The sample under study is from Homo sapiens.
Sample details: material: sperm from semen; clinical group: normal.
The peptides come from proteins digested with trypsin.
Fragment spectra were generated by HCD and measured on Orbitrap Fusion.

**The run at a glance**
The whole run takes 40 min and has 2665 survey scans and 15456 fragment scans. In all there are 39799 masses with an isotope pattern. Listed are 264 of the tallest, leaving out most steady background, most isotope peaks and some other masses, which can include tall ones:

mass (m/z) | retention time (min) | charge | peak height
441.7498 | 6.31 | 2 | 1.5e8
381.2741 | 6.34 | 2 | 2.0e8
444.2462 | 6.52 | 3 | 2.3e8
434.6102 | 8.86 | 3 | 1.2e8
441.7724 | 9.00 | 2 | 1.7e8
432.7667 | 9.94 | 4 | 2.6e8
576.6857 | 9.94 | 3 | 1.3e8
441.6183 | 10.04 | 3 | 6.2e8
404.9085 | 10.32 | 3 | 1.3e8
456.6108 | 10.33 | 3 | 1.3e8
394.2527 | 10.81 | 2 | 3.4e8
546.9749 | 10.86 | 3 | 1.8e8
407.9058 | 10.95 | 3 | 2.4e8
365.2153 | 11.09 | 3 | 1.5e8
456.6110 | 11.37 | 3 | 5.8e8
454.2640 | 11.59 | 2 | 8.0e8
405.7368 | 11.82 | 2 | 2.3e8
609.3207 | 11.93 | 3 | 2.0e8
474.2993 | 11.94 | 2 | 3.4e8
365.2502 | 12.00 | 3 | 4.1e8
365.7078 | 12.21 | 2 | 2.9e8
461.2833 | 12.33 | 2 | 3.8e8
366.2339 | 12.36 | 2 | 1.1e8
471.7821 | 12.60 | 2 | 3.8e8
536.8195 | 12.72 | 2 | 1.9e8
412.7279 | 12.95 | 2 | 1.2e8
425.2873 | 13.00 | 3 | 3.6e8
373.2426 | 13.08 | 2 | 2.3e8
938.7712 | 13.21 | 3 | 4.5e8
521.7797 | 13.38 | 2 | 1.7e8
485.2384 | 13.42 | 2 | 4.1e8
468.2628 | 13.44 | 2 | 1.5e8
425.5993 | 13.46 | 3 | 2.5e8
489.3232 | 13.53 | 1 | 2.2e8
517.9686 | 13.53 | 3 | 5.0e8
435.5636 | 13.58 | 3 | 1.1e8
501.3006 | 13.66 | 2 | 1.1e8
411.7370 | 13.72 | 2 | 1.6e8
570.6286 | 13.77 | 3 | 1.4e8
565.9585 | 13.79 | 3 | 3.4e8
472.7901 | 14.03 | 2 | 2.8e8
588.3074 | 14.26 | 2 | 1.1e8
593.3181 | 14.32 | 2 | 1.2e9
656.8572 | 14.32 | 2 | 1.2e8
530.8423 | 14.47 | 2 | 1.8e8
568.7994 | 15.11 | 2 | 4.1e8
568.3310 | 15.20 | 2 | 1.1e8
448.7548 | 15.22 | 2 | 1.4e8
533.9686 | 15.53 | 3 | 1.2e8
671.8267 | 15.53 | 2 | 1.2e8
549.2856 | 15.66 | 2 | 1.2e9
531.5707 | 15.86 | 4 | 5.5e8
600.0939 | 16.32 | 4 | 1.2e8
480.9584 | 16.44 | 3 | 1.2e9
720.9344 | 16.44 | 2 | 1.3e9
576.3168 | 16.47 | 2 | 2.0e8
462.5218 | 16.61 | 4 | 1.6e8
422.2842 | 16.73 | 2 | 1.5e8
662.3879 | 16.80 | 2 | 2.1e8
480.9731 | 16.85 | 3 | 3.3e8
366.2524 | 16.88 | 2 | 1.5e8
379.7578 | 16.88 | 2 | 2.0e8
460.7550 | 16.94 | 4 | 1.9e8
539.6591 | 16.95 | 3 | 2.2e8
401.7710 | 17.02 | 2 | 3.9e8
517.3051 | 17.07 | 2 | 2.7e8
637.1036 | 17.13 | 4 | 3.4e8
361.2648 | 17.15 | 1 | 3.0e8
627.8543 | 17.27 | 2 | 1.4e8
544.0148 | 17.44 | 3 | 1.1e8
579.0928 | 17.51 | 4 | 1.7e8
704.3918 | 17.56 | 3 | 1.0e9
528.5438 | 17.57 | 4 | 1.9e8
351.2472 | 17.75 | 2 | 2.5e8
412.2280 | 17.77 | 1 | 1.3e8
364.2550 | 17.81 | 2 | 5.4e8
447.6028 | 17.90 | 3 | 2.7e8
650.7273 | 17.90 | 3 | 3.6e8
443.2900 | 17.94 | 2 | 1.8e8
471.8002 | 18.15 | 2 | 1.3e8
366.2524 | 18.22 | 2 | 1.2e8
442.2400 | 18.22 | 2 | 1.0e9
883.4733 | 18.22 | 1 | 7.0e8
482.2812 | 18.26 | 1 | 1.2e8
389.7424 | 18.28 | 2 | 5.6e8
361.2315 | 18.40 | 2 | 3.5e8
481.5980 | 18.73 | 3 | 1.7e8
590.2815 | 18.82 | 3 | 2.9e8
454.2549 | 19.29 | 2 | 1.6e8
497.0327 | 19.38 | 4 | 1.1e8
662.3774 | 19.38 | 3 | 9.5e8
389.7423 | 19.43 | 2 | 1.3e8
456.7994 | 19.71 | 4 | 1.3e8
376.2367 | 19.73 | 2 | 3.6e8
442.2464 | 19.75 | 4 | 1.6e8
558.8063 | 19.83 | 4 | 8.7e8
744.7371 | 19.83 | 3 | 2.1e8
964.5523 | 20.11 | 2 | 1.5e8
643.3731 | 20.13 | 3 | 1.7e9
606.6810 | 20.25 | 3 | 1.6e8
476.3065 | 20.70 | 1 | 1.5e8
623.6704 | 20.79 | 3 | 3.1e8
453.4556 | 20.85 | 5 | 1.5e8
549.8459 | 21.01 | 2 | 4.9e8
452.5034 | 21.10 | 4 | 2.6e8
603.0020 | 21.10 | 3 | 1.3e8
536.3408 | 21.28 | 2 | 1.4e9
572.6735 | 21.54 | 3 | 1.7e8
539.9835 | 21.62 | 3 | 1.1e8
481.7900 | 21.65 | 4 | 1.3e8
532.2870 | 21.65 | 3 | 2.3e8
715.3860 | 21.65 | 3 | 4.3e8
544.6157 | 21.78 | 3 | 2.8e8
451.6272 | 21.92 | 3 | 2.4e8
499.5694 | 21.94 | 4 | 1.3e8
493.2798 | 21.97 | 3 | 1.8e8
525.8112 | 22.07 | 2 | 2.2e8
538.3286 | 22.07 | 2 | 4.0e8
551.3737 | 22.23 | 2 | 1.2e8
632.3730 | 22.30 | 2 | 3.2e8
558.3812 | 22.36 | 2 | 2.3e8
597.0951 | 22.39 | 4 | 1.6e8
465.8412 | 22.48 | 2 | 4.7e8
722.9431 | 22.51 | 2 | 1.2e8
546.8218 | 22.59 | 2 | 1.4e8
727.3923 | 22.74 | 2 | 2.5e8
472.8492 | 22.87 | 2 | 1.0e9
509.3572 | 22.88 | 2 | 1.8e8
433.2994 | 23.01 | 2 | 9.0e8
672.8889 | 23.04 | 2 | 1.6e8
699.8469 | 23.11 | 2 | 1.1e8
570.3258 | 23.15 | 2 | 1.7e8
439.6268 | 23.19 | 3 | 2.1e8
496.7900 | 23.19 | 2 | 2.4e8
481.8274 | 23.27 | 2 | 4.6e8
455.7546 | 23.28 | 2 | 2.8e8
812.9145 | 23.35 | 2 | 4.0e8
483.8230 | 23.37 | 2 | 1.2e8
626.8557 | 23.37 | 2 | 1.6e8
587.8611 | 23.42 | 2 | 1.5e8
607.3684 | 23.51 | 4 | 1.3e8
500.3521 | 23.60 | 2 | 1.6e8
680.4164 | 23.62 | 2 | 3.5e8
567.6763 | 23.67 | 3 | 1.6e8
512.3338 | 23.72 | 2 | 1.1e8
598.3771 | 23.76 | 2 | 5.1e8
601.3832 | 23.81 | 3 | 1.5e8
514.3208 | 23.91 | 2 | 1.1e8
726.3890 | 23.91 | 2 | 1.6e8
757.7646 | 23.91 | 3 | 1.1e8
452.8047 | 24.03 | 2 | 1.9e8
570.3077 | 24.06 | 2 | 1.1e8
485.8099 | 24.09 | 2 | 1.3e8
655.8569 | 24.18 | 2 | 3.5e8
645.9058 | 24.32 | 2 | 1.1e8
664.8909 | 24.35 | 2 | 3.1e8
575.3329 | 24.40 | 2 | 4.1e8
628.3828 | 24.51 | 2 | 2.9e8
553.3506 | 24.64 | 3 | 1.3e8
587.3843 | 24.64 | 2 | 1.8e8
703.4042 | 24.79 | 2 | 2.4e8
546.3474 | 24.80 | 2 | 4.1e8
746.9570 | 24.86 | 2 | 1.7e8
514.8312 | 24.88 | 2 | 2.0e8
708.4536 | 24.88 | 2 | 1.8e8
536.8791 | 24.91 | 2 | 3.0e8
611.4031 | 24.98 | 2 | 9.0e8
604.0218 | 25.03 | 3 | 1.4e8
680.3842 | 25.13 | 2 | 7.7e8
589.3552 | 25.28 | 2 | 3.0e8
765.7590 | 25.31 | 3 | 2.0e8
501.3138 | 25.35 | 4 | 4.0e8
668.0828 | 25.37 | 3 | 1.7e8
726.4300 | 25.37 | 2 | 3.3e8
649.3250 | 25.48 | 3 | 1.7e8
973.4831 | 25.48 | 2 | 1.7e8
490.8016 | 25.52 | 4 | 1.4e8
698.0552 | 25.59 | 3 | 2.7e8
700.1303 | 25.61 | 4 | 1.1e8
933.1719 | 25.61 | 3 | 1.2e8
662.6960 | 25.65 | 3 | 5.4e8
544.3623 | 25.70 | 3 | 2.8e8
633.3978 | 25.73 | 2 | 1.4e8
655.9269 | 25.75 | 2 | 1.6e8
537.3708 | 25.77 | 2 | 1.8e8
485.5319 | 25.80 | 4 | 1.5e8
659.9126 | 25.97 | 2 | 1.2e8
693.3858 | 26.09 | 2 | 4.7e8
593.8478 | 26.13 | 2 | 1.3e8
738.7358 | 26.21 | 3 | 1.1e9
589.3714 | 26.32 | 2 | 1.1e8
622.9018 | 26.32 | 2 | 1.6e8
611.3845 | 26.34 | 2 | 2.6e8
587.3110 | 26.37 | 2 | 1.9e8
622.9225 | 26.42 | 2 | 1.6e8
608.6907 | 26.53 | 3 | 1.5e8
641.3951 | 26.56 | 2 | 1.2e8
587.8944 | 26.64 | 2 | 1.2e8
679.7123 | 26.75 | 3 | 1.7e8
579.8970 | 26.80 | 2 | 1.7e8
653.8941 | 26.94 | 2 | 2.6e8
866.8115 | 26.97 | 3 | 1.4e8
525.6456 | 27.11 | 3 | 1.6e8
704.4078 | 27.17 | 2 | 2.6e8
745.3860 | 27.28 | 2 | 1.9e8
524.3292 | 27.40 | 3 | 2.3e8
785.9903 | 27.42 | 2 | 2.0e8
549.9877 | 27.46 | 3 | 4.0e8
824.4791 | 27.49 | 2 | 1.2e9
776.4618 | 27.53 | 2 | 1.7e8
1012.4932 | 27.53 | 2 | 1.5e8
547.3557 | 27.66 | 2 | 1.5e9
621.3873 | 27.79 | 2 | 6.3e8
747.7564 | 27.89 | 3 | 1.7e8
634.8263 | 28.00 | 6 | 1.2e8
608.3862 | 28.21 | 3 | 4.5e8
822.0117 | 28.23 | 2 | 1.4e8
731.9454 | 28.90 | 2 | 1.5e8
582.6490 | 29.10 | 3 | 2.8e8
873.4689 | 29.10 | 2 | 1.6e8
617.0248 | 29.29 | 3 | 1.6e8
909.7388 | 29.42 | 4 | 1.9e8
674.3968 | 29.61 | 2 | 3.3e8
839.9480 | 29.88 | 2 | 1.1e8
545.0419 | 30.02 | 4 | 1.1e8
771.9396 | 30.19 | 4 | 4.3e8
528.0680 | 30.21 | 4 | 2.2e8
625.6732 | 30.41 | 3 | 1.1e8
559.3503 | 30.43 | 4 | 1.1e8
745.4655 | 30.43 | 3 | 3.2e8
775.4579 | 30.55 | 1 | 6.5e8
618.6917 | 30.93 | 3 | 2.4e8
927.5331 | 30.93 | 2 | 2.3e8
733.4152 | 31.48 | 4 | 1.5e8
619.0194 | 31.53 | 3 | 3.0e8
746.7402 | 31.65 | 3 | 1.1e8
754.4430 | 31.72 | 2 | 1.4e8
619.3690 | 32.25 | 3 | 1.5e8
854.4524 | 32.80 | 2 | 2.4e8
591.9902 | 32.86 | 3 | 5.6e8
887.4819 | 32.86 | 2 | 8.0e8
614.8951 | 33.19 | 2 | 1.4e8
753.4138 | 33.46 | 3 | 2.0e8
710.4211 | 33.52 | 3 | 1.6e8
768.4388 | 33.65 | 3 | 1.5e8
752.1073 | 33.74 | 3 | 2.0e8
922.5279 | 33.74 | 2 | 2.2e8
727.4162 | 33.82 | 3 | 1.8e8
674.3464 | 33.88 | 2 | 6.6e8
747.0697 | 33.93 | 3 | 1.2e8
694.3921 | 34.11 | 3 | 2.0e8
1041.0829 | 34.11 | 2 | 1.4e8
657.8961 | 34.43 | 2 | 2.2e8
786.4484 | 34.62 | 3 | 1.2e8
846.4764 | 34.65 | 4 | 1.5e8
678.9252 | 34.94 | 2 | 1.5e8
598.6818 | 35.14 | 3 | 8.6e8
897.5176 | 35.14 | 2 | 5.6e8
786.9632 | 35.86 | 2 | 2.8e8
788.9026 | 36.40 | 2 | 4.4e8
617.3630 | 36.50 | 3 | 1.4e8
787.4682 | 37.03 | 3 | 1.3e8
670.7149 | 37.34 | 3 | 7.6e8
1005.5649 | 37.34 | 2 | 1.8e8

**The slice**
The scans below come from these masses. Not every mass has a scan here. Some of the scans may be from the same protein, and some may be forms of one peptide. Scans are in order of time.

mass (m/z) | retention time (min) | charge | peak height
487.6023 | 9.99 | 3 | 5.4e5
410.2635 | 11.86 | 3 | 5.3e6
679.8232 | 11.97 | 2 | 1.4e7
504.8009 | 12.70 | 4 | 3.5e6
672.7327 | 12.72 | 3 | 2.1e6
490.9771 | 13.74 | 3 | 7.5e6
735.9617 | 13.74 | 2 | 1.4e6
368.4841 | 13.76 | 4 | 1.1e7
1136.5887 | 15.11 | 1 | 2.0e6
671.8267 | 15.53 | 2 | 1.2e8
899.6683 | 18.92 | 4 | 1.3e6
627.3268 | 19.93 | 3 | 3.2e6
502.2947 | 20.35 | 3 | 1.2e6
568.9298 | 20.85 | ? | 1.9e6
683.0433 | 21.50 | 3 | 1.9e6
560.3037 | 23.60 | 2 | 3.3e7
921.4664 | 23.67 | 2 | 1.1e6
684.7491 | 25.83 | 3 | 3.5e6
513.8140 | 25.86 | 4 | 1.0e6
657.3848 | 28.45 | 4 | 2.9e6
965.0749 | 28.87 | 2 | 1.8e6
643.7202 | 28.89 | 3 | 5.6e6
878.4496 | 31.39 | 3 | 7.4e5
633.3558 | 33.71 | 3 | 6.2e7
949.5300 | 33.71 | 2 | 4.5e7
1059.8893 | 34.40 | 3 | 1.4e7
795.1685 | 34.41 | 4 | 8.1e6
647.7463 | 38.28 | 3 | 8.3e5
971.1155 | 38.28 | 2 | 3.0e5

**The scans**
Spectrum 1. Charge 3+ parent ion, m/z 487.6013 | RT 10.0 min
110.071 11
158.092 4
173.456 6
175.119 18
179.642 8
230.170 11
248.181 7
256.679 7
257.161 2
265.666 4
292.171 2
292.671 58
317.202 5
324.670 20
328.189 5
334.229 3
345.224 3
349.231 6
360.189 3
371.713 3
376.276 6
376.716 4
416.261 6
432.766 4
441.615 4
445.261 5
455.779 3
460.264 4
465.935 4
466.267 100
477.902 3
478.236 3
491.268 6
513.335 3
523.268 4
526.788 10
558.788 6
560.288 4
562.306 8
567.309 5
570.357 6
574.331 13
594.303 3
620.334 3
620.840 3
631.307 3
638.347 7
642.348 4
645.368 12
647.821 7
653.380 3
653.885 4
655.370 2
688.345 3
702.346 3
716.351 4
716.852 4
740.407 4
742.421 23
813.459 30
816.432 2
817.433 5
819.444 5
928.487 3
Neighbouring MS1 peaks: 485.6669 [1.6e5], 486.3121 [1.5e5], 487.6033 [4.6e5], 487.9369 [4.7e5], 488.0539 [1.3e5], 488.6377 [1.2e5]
ID: [+229.1629]-RM[+15.9949]DAPASAAAVR
Chance of being right: 0.99
Fragment annotation: y1-NH3 158.092; y1 175.119; cleaved tag 230.170; y2-NH3 257.161; b3++ 324.670; y3 345.224; b4++ 360.189; y8++ 371.713; y4 416.261; prec-CH4SO+++ 466.267; b8++ 523.268; b9++ 558.788; y6 574.331; b10++ 594.303; a3 620.334; b3-NH3 631.307; y7 645.368; b4-CH4SO 655.370; b4-NH3 702.346; y8 742.421; y9 813.459; y10 928.487

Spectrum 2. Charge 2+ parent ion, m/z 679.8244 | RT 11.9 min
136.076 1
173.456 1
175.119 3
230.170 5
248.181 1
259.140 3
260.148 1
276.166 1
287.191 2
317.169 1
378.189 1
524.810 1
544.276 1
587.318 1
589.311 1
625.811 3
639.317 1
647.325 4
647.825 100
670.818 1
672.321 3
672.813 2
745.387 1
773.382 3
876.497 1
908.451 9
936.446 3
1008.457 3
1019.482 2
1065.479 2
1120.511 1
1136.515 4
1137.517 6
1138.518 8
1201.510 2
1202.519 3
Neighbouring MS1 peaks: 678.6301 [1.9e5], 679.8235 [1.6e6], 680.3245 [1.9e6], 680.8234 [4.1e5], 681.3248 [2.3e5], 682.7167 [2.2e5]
ID: [+229.1629]-GPC[+57.0215]QTYM[+15.9949]TR
Chance of being right: 0.90
Fragment annotation: imm(Y) 136.076; y1 175.119; cleaved tag 230.170; y2-NH3 259.140; y2 276.166; b1 287.191; b3 544.276; prec-CH4SO++ 647.825; prec-H2O++ 670.818; a5 745.387; b5 773.382; a6 908.451; b6 936.446; y8-CH4SO 1008.457; b7-CH4SO 1019.482; b7-H2O 1065.479

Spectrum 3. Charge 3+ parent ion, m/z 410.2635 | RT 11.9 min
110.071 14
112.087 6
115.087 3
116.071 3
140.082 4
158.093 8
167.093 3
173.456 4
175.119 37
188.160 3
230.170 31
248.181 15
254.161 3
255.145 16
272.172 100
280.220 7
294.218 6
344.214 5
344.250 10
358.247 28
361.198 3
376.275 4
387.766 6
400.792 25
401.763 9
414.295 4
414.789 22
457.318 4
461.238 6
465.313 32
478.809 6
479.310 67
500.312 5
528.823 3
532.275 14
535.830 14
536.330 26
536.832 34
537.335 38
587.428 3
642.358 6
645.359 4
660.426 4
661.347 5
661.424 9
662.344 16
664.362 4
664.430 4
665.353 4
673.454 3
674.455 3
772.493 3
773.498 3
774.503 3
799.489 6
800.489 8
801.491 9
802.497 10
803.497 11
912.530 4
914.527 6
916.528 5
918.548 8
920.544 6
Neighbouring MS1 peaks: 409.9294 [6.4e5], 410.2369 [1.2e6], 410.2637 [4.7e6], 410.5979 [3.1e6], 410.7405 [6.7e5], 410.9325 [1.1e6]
ID: [+229.1629]-AGK[+229.1629]LEPR
Chance of being right: 0.90
Fragment annotation: imm(R-NH3) 112.087; y1-NH3 158.093; y1 175.119; cleaved tag 230.170; y2-H2O 254.161; y2-NH3 255.145; y2 272.172; b3++ 358.247; b4++ 414.789; b5++ 479.310

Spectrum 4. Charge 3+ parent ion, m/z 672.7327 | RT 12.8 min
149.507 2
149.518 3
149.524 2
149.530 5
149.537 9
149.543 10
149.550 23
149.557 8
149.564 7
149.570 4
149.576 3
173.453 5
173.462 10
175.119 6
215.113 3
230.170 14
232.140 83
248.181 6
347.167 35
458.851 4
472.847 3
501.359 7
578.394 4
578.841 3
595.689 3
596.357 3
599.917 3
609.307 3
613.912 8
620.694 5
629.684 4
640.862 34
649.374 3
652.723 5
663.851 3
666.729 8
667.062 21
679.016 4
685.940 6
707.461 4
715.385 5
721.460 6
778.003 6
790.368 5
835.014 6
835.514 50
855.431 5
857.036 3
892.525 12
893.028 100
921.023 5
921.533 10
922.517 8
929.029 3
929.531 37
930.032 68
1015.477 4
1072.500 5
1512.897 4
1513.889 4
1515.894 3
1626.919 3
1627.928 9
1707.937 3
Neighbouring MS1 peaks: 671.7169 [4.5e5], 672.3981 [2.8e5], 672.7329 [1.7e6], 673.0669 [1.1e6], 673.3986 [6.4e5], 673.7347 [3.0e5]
ID: [+229.1629]-K[+229.1629]K[+229.1629]GPGAGSALDDGR
Chance of being right: 0.99
Fragment annotation: y1 175.119; y2-NH3 215.113; cleaved tag 230.170; y2 232.140; y3 347.167; b2++ 472.847; b3++ 501.359; b5++ 578.394; b6++ 613.912; prec-H2O+++ 666.729; prec-NH3+++ 667.062; b8++ 685.940; y13++ 715.385; b9++ 721.460; b10++ 778.003; y8 790.368; b11++ 835.514; b12++ 893.028; b13++ 921.533; y11 1015.477; y12 1072.500

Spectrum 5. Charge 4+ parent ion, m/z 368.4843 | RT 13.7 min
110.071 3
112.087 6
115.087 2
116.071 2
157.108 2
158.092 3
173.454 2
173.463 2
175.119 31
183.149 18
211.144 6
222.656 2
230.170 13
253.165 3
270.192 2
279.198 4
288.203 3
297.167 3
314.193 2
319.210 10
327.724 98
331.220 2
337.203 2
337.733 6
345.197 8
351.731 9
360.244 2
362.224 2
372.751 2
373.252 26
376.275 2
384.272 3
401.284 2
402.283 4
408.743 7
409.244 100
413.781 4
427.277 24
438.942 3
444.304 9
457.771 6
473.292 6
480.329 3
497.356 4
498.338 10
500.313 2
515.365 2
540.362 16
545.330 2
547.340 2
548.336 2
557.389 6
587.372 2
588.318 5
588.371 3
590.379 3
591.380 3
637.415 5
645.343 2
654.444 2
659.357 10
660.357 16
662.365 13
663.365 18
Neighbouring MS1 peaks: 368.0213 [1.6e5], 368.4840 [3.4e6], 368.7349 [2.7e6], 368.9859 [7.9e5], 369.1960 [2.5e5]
ID: [+229.1629]-DK[+229.1629]DPILRR
Chance of being right: 0.99
Fragment annotation: imm(R-NH3) 112.087; y1-H2O 157.108; y1-NH3 158.092; y1 175.119; internal-PI-CO 183.149; internal-PI 211.144; y3++ 222.656; cleaved tag 230.170; internal-LR 270.192; y4++ 279.198; y2-NH3 314.193; y5-NH3++ 319.210; y5++ 327.724; y2 331.220; b1 345.197; b2++ 351.731; b3++ 409.244; y3-NH3 427.277; y3 444.304; b4++ 457.771; internal-K[+229.1629]D 473.292; internal-PILR 480.329; y4-NH3 540.362; y4 557.389; y5-NH3 637.415; y5 654.444

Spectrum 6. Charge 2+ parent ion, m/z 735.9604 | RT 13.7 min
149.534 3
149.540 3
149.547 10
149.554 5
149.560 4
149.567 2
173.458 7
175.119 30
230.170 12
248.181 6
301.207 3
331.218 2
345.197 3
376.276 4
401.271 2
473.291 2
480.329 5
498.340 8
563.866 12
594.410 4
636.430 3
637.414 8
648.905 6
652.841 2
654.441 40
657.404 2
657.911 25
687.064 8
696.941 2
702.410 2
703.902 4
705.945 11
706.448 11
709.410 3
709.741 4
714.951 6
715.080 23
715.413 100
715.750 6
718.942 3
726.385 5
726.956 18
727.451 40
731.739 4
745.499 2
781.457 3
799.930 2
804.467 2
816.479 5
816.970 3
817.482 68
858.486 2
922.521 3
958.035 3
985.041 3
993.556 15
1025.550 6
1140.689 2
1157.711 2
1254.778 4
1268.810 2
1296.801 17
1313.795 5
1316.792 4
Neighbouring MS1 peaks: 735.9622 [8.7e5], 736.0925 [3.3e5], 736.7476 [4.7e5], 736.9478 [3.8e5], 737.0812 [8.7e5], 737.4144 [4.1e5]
Same neutral mass as scan 5, at another charge and at about the same time. Recurring here: scan 5's b1, y1, y2 and y5.
ID: [+229.1629]-DK[+229.1629]DPILRR
Chance of being right: 0.85
Fragment annotation: y1 175.119; cleaved tag 230.170; y2 331.218; b1 345.197; internal-PILR 480.329; y7++ 563.866; y5-NH3 637.414; b7++ 648.905; y5 654.441; prec-H2O++ 726.956; prec-NH3++ 727.451; b3 817.482; a7 1268.810; b7 1296.801

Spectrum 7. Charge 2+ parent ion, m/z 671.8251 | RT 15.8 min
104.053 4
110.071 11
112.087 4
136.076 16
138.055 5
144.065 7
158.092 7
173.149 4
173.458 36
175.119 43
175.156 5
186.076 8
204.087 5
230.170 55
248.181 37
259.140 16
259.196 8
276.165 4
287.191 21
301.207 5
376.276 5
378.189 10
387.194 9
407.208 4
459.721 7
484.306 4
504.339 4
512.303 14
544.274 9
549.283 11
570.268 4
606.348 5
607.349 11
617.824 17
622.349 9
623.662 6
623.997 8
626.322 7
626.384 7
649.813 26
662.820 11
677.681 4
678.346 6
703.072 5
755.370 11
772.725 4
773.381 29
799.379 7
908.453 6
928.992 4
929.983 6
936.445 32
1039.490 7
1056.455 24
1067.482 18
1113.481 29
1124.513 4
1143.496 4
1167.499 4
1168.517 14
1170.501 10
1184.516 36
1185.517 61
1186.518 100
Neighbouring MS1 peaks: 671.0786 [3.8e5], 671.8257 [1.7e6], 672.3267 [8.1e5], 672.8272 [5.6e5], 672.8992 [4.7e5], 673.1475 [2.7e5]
Relative to scan 2, this peptide measures about 16.00 Da lighter. The peaks in common include scan 2's b1, b3, b5, b6, y1 and y2.
ID: [+229.1629]-GPC[+57.0215]QTYMTR
Chance of being right: 0.99
Fragment annotation: imm(M) 104.053; imm(R-NH3) 112.087; imm(Y) 136.076; y1-NH3 158.092; y1 175.119; cleaved tag 230.170; y2-NH3 259.140; a1 259.196; y2 276.165; b1 287.191; y3 407.208; b3 544.274; y4 570.268; prec-H2O++ 662.820; b5-H2O 755.370; b5 773.381; y6 799.379; a6 908.453; b6 936.445; a7 1039.490; y8 1056.455; b7 1067.482; b8 1168.517

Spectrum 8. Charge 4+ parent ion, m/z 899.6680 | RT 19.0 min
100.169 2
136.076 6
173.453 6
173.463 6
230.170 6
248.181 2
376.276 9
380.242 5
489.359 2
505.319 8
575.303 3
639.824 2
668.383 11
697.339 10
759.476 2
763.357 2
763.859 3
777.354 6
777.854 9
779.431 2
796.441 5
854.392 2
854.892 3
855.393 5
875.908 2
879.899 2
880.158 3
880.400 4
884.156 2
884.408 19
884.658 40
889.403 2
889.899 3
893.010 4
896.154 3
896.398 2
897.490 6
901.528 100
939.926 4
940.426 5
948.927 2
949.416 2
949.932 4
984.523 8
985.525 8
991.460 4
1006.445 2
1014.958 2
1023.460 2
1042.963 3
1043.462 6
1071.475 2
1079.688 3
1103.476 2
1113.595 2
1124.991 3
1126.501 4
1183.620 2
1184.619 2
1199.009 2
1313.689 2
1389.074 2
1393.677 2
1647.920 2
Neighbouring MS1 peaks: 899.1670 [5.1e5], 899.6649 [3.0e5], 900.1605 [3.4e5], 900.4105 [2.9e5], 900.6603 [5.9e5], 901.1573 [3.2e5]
ID: no confident match

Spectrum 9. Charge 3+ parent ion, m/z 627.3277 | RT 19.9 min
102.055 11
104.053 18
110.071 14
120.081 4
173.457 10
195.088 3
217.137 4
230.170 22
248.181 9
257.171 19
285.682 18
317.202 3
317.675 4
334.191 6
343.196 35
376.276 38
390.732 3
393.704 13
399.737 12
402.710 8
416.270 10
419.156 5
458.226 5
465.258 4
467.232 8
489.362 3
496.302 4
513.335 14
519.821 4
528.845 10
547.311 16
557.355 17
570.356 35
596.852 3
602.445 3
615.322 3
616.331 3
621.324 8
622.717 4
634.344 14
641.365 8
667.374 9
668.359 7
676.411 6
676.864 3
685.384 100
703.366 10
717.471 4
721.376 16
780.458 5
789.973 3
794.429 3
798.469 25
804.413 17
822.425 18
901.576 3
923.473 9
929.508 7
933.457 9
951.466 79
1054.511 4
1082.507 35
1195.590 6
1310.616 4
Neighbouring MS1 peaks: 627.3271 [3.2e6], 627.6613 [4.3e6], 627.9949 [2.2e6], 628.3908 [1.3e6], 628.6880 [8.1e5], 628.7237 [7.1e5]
ID: [+229.1629]-SVMSSTEMIN[+0.9840]GHK[+229.1629]
Chance of being right: 0.99
Fragment annotation: imm(E) 102.055; imm(M) 104.053; imm(H) 110.071; internal-GH 195.088; cleaved tag 230.170; y2++ 257.171; y3++ 285.682; b1 317.202; y4++ 343.196; y1 376.276; y5++ 399.737; b2 416.270; y6++ 465.258; y2 513.335; b3 547.311; y3 570.356; b4-H2O 616.331; prec-H2O+++ 621.324; b4 634.344; y4-H2O 667.374; y4-NH3 668.359; y4 685.384; b5-H2O 703.366; b5 721.376; a6 794.429; y5 798.469; b6-H2O 804.413; b6 822.425; a7 923.473; y6 929.508; b7-H2O 933.457; b7 951.466; a8 1054.511; b8 1082.507; b9 1195.590; b10 1310.616

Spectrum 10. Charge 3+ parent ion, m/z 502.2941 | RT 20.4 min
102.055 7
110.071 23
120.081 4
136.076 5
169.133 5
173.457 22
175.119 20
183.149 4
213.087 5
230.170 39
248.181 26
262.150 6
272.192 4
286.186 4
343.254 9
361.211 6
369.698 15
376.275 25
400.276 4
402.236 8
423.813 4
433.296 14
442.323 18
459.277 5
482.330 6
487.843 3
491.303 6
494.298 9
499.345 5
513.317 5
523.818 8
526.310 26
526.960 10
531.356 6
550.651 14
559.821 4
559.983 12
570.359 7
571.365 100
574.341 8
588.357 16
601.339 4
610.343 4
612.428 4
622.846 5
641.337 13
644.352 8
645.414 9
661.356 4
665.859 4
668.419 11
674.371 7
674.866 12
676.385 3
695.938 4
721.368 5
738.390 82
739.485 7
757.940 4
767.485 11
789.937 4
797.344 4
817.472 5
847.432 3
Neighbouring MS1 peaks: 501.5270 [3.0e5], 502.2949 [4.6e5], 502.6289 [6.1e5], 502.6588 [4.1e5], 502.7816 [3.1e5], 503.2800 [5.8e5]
ID: [+229.1629]-LVEPVPDTHLR
Chance of being right: 0.99
Fragment annotation: imm(E) 102.055; imm(H) 110.071; y1 175.119; internal-PD 213.087; cleaved tag 230.170; b1 343.254; y6++ 369.698; b2 442.323; y4 526.310; b3 571.365; y5 641.337; b4 668.419; y6-NH3 721.368; y6 738.390; b5 767.485

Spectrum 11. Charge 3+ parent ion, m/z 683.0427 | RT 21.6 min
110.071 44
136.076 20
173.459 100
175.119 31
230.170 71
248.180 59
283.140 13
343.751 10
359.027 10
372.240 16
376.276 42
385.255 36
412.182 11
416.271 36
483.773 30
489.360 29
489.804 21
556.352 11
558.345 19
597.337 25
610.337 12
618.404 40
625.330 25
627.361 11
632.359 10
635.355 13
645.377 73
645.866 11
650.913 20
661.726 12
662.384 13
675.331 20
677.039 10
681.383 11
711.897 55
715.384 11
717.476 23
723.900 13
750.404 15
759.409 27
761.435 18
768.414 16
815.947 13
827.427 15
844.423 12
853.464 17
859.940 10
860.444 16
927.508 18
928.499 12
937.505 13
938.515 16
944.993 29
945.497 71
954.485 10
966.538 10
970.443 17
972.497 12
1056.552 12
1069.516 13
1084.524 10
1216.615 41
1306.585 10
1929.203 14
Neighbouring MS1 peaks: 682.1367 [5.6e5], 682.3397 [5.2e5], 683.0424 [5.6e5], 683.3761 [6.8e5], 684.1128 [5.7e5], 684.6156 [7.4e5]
ID: [+229.1629]-VK[+229.1629]YEVTEDVYTSR
Chance of being right: 0.99
Fragment annotation: imm(Y) 136.076; y1 175.119; cleaved tag 230.170; b2++ 343.751; b4++ 489.804; y5 625.330; b7-H2O++ 645.377; b7-NH3++ 645.866; prec-H2O+++ 677.039; b8++ 711.897; b9++ 761.435; y12++ 859.940; y12++ iso1 860.444; y8 970.443; y9 1069.516

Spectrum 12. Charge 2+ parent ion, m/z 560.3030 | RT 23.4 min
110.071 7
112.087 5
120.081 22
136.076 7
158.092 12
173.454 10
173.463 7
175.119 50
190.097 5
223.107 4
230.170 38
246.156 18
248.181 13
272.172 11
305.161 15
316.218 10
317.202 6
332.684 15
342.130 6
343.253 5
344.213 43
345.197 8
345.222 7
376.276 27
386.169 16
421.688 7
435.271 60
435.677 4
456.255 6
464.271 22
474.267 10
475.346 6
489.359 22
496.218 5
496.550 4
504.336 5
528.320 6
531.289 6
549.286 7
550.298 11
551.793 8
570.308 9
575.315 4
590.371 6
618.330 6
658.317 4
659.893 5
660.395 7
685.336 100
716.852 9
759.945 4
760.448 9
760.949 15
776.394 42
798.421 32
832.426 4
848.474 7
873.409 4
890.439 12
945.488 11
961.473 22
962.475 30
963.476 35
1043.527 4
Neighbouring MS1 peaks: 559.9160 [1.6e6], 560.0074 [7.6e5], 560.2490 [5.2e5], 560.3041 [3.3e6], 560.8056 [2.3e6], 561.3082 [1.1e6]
ID: [+229.1629]-NPEDIFR
Chance of being right: 0.98
Fragment annotation: imm(R-NH3) 112.087; imm(F) 120.081; y1-NH3 158.092; y1 175.119; cleaved tag 230.170; y2-NH3 305.161; a1 316.218; internal-PED 342.130; b1 344.213; y3 435.271; y4 550.298; prec-NH3++ 551.793; b3 570.308; b4 685.336; y6 776.394; b5 798.421; b6 945.488

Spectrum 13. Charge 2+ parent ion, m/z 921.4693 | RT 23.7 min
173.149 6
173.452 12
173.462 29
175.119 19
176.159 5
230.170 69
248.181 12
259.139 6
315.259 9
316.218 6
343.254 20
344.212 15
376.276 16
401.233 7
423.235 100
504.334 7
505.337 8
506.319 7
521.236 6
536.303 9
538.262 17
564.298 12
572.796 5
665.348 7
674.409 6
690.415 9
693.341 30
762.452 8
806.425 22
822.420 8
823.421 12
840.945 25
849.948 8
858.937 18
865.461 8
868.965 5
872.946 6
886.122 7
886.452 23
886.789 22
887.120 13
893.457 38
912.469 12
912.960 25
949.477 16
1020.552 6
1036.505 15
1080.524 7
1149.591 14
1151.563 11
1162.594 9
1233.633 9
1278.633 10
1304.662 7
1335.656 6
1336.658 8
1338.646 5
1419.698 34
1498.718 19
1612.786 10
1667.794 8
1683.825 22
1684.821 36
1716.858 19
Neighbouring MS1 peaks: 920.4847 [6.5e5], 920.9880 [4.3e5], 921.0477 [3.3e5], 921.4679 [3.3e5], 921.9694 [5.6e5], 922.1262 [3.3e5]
ID: [+229.1629]-NGYELSPTAAAN[+0.9840]FTR
Chance of being right: 0.99
Fragment annotation: y1 175.119; cleaved tag 230.170; y2-NH3 259.139; a1 316.218; b1 344.212; b2 401.233; y3 423.235; y4-NH3 521.236; a3 536.303; y4 538.262; b3 564.298; a4 665.348; b4 693.341; b5 806.425; a6 865.461; b6 893.457; prec-H2O++ 912.469; prec-NH3++ 912.960; y9 949.477; y10 1036.505; y11 1149.591; b9 1162.594; b10 1233.633; y12 1278.633; b11 1304.662; b12 1419.698; y14 1498.718

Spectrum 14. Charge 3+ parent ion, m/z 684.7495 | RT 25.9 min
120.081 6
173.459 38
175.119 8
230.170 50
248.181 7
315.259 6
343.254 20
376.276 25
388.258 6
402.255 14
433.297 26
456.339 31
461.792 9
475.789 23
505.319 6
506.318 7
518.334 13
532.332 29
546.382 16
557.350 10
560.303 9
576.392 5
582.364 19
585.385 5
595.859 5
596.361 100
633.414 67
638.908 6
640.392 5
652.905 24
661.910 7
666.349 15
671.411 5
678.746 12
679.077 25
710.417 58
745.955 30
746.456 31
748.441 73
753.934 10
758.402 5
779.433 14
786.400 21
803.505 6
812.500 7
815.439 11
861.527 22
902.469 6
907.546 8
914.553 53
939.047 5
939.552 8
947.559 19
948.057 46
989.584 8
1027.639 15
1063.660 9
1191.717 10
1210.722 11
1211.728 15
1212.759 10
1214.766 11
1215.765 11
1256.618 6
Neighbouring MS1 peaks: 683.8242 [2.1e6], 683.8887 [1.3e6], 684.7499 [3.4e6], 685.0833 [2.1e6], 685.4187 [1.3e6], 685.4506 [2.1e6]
ID: [+229.1629]-SK[+229.1629]EFLQIN[+0.9840]SLGK[+229.1629]
Chance of being right: 0.99
Fragment annotation: imm(F) 120.081; cleaved tag 230.170; y1 376.276; b3++ 402.255; y2 433.297; b4++ 475.789; b5++ 532.332; y3 546.382; b6++ 596.361; y4 633.414; b7++ 652.905; prec-H2O+++ 678.746; prec-NH3+++ 679.077; b8++ 710.417; y5 748.441; b9++ 753.934; b3 803.505; y6 861.527; y7 989.584; b5 1063.660; b6 1191.717

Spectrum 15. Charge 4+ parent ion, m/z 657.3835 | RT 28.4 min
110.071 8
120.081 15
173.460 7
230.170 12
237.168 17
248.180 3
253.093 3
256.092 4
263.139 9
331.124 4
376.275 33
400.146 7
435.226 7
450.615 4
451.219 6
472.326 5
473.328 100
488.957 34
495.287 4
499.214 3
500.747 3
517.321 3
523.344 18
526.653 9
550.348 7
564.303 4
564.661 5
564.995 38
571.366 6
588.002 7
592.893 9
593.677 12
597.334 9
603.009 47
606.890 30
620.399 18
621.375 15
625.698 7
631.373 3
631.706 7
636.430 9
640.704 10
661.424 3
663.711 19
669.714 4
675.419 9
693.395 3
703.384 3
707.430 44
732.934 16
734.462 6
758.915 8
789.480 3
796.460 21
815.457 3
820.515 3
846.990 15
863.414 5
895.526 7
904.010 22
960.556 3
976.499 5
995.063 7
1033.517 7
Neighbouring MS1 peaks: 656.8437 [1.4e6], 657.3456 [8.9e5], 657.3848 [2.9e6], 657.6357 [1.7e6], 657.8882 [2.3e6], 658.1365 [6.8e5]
ID: [+229.1629]-IIDK[+229.1629]NGIHDLDNISFPK[+229.1629]
Chance of being right: 0.99
Fragment annotation: imm(H) 110.071; imm(F) 120.081; cleaved tag 230.170; y2++ 237.168; internal-HD 253.093; y1 376.275; b8+++ 450.615; y2 473.328; b9+++ 488.957; b10+++ 526.653; b6++ 550.348; b11+++ 564.995; b3 571.366; b12+++ 603.009; b7++ 606.890; y3 620.399; b13+++ 640.704; b14+++ 669.714; b8++ 675.419; y4 707.430; b9++ 732.934; b10++ 789.480; y5 820.515; b11++ 846.990; b12++ 904.010; b13++ 960.556; b14-H2O++ 995.063

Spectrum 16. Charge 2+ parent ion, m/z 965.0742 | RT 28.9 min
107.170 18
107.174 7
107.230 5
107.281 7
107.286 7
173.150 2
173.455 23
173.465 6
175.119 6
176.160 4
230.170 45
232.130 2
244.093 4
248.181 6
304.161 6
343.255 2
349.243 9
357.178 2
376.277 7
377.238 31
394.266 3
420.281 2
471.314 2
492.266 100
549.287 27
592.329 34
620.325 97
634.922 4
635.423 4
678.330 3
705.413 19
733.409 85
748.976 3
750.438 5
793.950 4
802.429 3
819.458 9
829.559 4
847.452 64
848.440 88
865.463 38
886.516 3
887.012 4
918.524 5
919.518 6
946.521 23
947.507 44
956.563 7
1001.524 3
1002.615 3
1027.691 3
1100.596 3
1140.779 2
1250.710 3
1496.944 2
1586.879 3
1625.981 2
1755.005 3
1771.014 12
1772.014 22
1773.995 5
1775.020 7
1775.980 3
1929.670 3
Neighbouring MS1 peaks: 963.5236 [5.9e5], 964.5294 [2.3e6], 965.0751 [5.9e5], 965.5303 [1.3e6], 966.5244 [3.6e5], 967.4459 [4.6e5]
ID: [+229.1629]-LK[+229.1629]EVVLQVEEER
Chance of being right: 0.99
Fragment annotation: y1 175.119; cleaved tag 230.170; y2 304.161; b1 343.255; y8-H2O++ 492.266; b7++ 634.922; b7++ iso1 635.423; b9++ 748.976; y11++ 793.950; b3 829.559; prec-NH3++ 956.563; y8 1001.524; b5 1027.691; y9 1100.596; b6 1140.779; b9 1496.944; y11 1586.879; b10 1625.981

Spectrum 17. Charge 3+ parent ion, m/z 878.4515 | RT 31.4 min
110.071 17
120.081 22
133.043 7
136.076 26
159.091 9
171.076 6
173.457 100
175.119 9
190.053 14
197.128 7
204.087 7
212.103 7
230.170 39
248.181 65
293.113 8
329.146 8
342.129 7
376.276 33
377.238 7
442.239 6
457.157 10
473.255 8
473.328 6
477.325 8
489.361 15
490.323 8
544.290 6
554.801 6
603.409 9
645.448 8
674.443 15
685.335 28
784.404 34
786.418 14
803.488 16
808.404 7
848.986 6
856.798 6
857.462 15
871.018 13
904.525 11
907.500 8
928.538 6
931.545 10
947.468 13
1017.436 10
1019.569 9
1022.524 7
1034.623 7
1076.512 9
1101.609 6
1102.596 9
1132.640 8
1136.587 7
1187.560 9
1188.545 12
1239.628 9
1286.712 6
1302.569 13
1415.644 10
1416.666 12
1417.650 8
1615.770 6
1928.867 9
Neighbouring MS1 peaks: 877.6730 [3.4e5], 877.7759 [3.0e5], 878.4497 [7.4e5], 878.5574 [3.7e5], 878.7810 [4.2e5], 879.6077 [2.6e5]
ID: [+229.1629]-FILAEQSTVIN[+0.9840]GITC[+57.0215]HC[+57.0215]INGR
Chance of being right: 0.95
Fragment annotation: imm(H) 110.071; imm(F) 120.081; imm(C(cam)) 133.043; y1 175.119; cleaved tag 230.170; internal-AEQ 329.146; b1 377.238; y4-NH3 442.239; b2 490.323; b3 603.409; b4 674.443; b5 803.488; b6 931.545; y8 1017.436; b8-H2O 1101.609; b8-NH3 1102.596; y11 1302.569; y12 1415.644; y14 1615.770

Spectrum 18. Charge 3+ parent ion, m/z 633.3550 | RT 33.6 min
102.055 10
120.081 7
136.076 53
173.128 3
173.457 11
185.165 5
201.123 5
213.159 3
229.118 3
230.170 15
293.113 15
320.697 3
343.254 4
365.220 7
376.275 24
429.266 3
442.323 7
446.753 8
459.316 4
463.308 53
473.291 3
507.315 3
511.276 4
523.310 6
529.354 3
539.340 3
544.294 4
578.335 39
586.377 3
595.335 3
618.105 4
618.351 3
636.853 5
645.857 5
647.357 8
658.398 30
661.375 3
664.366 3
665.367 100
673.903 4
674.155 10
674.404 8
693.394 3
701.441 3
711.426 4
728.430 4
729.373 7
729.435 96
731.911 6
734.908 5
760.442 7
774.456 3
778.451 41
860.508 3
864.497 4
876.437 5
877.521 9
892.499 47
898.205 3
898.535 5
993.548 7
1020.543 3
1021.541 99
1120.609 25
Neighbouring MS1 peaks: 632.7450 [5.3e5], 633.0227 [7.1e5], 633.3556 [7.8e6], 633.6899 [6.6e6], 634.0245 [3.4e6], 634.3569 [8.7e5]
ID: [+229.1629]-LVSEAYEVLSDSK[+229.1629]
Chance of being right: 0.99
Fragment annotation: imm(E) 102.055; imm(Y) 136.076; internal-LS-CO 173.128; internal-VL-CO 185.165; internal-LS 201.123; internal-VL 213.159; internal-EV 229.118; cleaved tag 230.170; internal-YE 293.113; b1 343.254; y1 376.275; b2 442.323; y2 463.308; b3 529.354; y3 578.335; y4-H2O 647.357; b4 658.398; y4 665.367; a5 701.441; b5-H2O 711.426; b5 729.435; y5-H2O 760.442; y5 778.451; a6 864.497; y6 877.521; b6 892.499; a7 993.548; b7 1021.541; b8 1120.609

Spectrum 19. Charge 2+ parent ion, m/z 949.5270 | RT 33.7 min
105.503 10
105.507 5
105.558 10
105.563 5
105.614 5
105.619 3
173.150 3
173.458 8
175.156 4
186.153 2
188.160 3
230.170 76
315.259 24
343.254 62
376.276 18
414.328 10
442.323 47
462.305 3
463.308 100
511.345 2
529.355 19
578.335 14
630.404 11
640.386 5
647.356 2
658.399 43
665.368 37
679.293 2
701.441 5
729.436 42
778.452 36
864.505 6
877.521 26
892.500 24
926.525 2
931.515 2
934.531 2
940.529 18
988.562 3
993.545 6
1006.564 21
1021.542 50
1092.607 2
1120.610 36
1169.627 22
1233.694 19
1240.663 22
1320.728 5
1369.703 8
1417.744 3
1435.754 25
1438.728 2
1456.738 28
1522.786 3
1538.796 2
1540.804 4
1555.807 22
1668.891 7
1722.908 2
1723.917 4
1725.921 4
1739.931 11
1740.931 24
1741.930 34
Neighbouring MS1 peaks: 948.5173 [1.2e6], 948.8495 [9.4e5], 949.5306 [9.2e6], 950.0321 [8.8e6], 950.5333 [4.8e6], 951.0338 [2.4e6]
The same neutral mass as scan 18, in a different charge state and at about the same time. Shared peaks include scan 18's b7, b8, y1, y2, y3, y4, y5 and y6.
ID: [+229.1629]-LVSEAYEVLSDSK[+229.1629]
Chance of being right: 0.99
Fragment annotation: cleaved tag 230.170; a1 315.259; b1 343.254; y1 376.276; a2 414.328; b2 442.323; y2 463.308; b3-H2O 511.345; b3 529.355; y3 578.335; a4 630.404; b4-H2O 640.386; y4-H2O 647.356; b4 658.399; y4 665.368; a5 701.441; b5 729.436; y5 778.452; a6 864.505; y6 877.521; b6 892.500; prec-H2O++ 940.529; a7 993.545; y7 1006.564; b7 1021.542; b8 1120.610; y8 1169.627; b9 1233.694; y9 1240.663; b10 1320.728; y10 1369.703; b11-H2O 1417.744; b11 1435.754; y11-H2O 1438.728; y11 1456.738; b12 1522.786; y12 1555.807

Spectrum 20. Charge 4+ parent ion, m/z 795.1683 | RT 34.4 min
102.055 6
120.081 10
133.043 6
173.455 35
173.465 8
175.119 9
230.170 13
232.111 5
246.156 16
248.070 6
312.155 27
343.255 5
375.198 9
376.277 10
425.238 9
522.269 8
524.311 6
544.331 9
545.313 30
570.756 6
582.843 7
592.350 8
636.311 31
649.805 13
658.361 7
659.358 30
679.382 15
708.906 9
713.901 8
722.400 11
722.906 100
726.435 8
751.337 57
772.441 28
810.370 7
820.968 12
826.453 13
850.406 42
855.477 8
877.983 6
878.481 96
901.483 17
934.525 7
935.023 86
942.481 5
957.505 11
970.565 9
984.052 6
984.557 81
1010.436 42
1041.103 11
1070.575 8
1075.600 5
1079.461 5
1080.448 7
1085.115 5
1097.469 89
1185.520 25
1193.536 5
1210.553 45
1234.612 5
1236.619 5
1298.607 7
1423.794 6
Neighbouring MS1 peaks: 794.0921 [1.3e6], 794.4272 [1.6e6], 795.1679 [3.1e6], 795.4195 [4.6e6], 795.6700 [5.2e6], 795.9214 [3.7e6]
ID: [+229.1629]-ISN[+0.9840]GGLEEGK[+229.1629]PVDLVLSC[+57.0215]VDNFEAR
Chance of being right: 0.98
Fragment annotation: imm(E) 102.055; imm(F) 120.081; imm(C(cam)) 133.043; y1 175.119; cleaved tag 230.170; y2 246.156; internal-SC[+57.0215] 248.070; internal-PVD 312.155; b1 343.255; y3 375.198; internal-PVDL 425.238; y4 522.269; internal-PVDLV 524.311; internal-EGK[+229.1629] 544.331; b3 545.313; y5 636.311; b5 659.358; b10-H2O++ 713.901; b10++ 722.906; y6 751.337; b6 772.441; b12++ 820.968; y7 850.406; b13++ 878.481; b7 901.483; b14++ 935.023; b15++ 984.557; y8 1010.436; b16++ 1041.103; y9-H2O 1079.461; y9-NH3 1080.448; y9 1097.469; y10-NH3 1193.536; y10 1210.553

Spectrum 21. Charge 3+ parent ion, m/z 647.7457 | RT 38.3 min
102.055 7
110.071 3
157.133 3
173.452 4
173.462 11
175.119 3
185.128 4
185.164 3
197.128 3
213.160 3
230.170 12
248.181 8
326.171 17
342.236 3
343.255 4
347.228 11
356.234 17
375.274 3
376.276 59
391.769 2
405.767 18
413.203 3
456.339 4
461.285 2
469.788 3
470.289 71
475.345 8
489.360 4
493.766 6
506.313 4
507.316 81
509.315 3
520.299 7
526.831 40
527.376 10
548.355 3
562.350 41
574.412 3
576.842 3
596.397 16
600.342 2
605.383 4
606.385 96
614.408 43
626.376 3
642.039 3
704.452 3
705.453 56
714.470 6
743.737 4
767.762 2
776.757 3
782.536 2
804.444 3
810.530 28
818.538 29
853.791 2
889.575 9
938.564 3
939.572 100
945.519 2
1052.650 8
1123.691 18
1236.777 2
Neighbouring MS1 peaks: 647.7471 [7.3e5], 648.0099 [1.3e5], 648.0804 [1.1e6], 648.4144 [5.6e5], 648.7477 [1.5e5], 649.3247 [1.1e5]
ID: [+229.1629]-ILASPVELALVVMK[+229.1629]
Chance of being right: 0.99
Fragment annotation: imm(E) 102.055; internal-LA-CO 157.133; internal-LA 185.128; internal-LV-CO 185.164; internal-PV 197.128; internal-LV 213.160; cleaved tag 230.170; internal-PVE 326.171; b1 343.255; y1 376.276; internal-SPVE 413.203; b2 456.339; y2 507.316; b3 527.376; b4-H2O 596.397; y3 606.385; b4 614.408; y4 705.453; a6 782.536; b6 810.530; y5 818.538; y6 889.575; b7 939.572; b8 1052.650; b9 1123.691; b10 1236.777

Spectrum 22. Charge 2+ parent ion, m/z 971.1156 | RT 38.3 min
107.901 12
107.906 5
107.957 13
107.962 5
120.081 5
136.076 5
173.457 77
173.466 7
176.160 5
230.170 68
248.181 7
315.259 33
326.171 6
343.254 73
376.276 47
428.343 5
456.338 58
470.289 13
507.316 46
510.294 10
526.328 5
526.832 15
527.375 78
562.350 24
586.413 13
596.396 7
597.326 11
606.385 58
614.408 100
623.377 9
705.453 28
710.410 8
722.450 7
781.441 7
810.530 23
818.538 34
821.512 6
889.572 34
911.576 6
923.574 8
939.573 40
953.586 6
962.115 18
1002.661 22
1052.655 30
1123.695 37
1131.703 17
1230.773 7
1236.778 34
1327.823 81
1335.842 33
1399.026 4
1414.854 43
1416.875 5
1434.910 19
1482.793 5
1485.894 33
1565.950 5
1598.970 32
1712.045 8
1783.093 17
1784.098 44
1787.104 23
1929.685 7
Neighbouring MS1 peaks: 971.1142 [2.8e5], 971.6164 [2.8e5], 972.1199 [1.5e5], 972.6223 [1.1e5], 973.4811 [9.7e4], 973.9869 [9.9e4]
The same neutral mass as scan 21, in a different charge state and at about the same time. Recurring here: that scan's b9, b10, y1, y2, y3, y4, y5 and y6.
ID: [+229.1629]-ILASPVELALVVMK[+229.1629]
Chance of being right: 0.99
Fragment annotation: cleaved tag 230.170; a1 315.259; internal-PVE 326.171; b1 343.254; y1 376.276; a2 428.343; b2 456.338; y2 507.316; internal-PVELA 510.294; b3 527.375; a4 586.413; b4-H2O 596.396; y3 606.385; b4 614.408; internal-PVELAL 623.377; y4 705.453; b6 810.530; y5 818.538; y6 889.572; a7 911.576; b7 939.573; prec-H2O++ 962.115; y7 1002.661; b8 1052.655; b9 1123.695; y8 1131.703; y9 1230.773; b10 1236.778; y10 1327.823; b11 1335.842; y11 1414.854; b12 1434.910; y12 1485.894; b13 1565.950; y13 1598.970

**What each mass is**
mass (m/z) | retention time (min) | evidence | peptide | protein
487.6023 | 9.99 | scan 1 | [+229.1629]-RM[+15.9949]DAPASAAAVR | AKR7A2
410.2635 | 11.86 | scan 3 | [+229.1629]-AGK[+229.1629]LEPR | MYH14
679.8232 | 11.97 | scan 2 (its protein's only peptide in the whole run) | [+229.1629]-GPC[+57.0215]QTYM[+15.9949]TR | SPINT3 (rests on one peptide)
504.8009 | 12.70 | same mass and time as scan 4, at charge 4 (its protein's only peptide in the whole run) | [+229.1629]-K[+229.1629]K[+229.1629]GPGAGSALDDGR | AP2A1 (rests on one peptide)
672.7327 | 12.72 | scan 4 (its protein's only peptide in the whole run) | [+229.1629]-K[+229.1629]K[+229.1629]GPGAGSALDDGR | AP2A1 (rests on one peptide)
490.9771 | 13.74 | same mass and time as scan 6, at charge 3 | [+229.1629]-DK[+229.1629]DPILRR | PSMD1
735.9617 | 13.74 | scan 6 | [+229.1629]-DK[+229.1629]DPILRR | PSMD1
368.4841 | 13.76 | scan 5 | [+229.1629]-DK[+229.1629]DPILRR | PSMD1
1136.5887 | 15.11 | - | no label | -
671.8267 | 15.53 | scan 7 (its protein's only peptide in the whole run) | [+229.1629]-GPC[+57.0215]QTYMTR | SPINT3 (rests on one peptide)
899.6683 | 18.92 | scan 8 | no label | -
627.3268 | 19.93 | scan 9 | [+229.1629]-SVMSSTEMIN[+0.9840]GHK[+229.1629] | DNAJB8
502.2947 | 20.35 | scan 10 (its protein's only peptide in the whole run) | [+229.1629]-LVEPVPDTHLR | MID2 (rests on one peptide)
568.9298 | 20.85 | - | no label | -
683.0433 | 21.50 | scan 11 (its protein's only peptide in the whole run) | [+229.1629]-VK[+229.1629]YEVTEDVYTSR | APPL1 (rests on one peptide)
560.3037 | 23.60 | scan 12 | [+229.1629]-NPEDIFR | DNAJB8
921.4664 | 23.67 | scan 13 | [+229.1629]-NGYELSPTAAAN[+0.9840]FTR | PSMB2
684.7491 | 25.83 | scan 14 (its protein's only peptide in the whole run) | [+229.1629]-SK[+229.1629]EFLQIN[+0.9840]SLGK[+229.1629] | GSTT2B (or a close relative) (rests on one peptide)
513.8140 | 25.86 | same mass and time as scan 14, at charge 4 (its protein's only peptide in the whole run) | [+229.1629]-SK[+229.1629]EFLQIN[+0.9840]SLGK[+229.1629] | GSTT2B (or a close relative) (rests on one peptide)
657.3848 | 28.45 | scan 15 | [+229.1629]-IIDK[+229.1629]NGIHDLDNISFPK[+229.1629] | PSMB2
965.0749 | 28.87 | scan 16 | [+229.1629]-LK[+229.1629]EVVLQVEEER | MYH14
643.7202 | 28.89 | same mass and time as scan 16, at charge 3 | [+229.1629]-LK[+229.1629]EVVLQVEEER | MYH14
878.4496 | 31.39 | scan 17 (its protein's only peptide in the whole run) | [+229.1629]-FILAEQSTVIN[+0.9840]GITC[+57.0215]HC[+57.0215]INGR | MUC6 (rests on one peptide)
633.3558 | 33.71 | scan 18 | [+229.1629]-LVSEAYEVLSDSK[+229.1629] | DNAJB8
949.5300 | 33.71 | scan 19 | [+229.1629]-LVSEAYEVLSDSK[+229.1629] | DNAJB8
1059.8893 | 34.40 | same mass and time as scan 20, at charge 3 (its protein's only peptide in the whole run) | [+229.1629]-ISN[+0.9840]GGLEEGK[+229.1629]PVDLVLSC[+57.0215]VDNFEAR | UBA5 (rests on one peptide)
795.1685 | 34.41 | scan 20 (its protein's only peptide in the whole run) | [+229.1629]-ISN[+0.9840]GGLEEGK[+229.1629]PVDLVLSC[+57.0215]VDNFEAR | UBA5 (rests on one peptide)
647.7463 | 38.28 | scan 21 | [+229.1629]-ILASPVELALVVMK[+229.1629] | UGGT1
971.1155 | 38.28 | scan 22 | [+229.1629]-ILASPVELALVVMK[+229.1629] | UGGT1

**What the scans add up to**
- Scans 3 and 16: 2 peptides of Myosin-14 (MYH14, Q7Z406). These scans cover residues 704-710 and 1868-1879 of its 1995 residues.
- Scans 9, 12, 18 and 19: 3 peptides of DnaJ homolog subfamily B member 8 (DNAJB8, Q8NHS0). These scans cover residues 48-60, 95-101 and 181-193 of its 232 residues.
- Scans 13 and 15: 2 peptides of Proteasome subunit beta type-2 (PSMB2, P49721). These scans cover residues 71-85 and 182-198 of its 201 residues.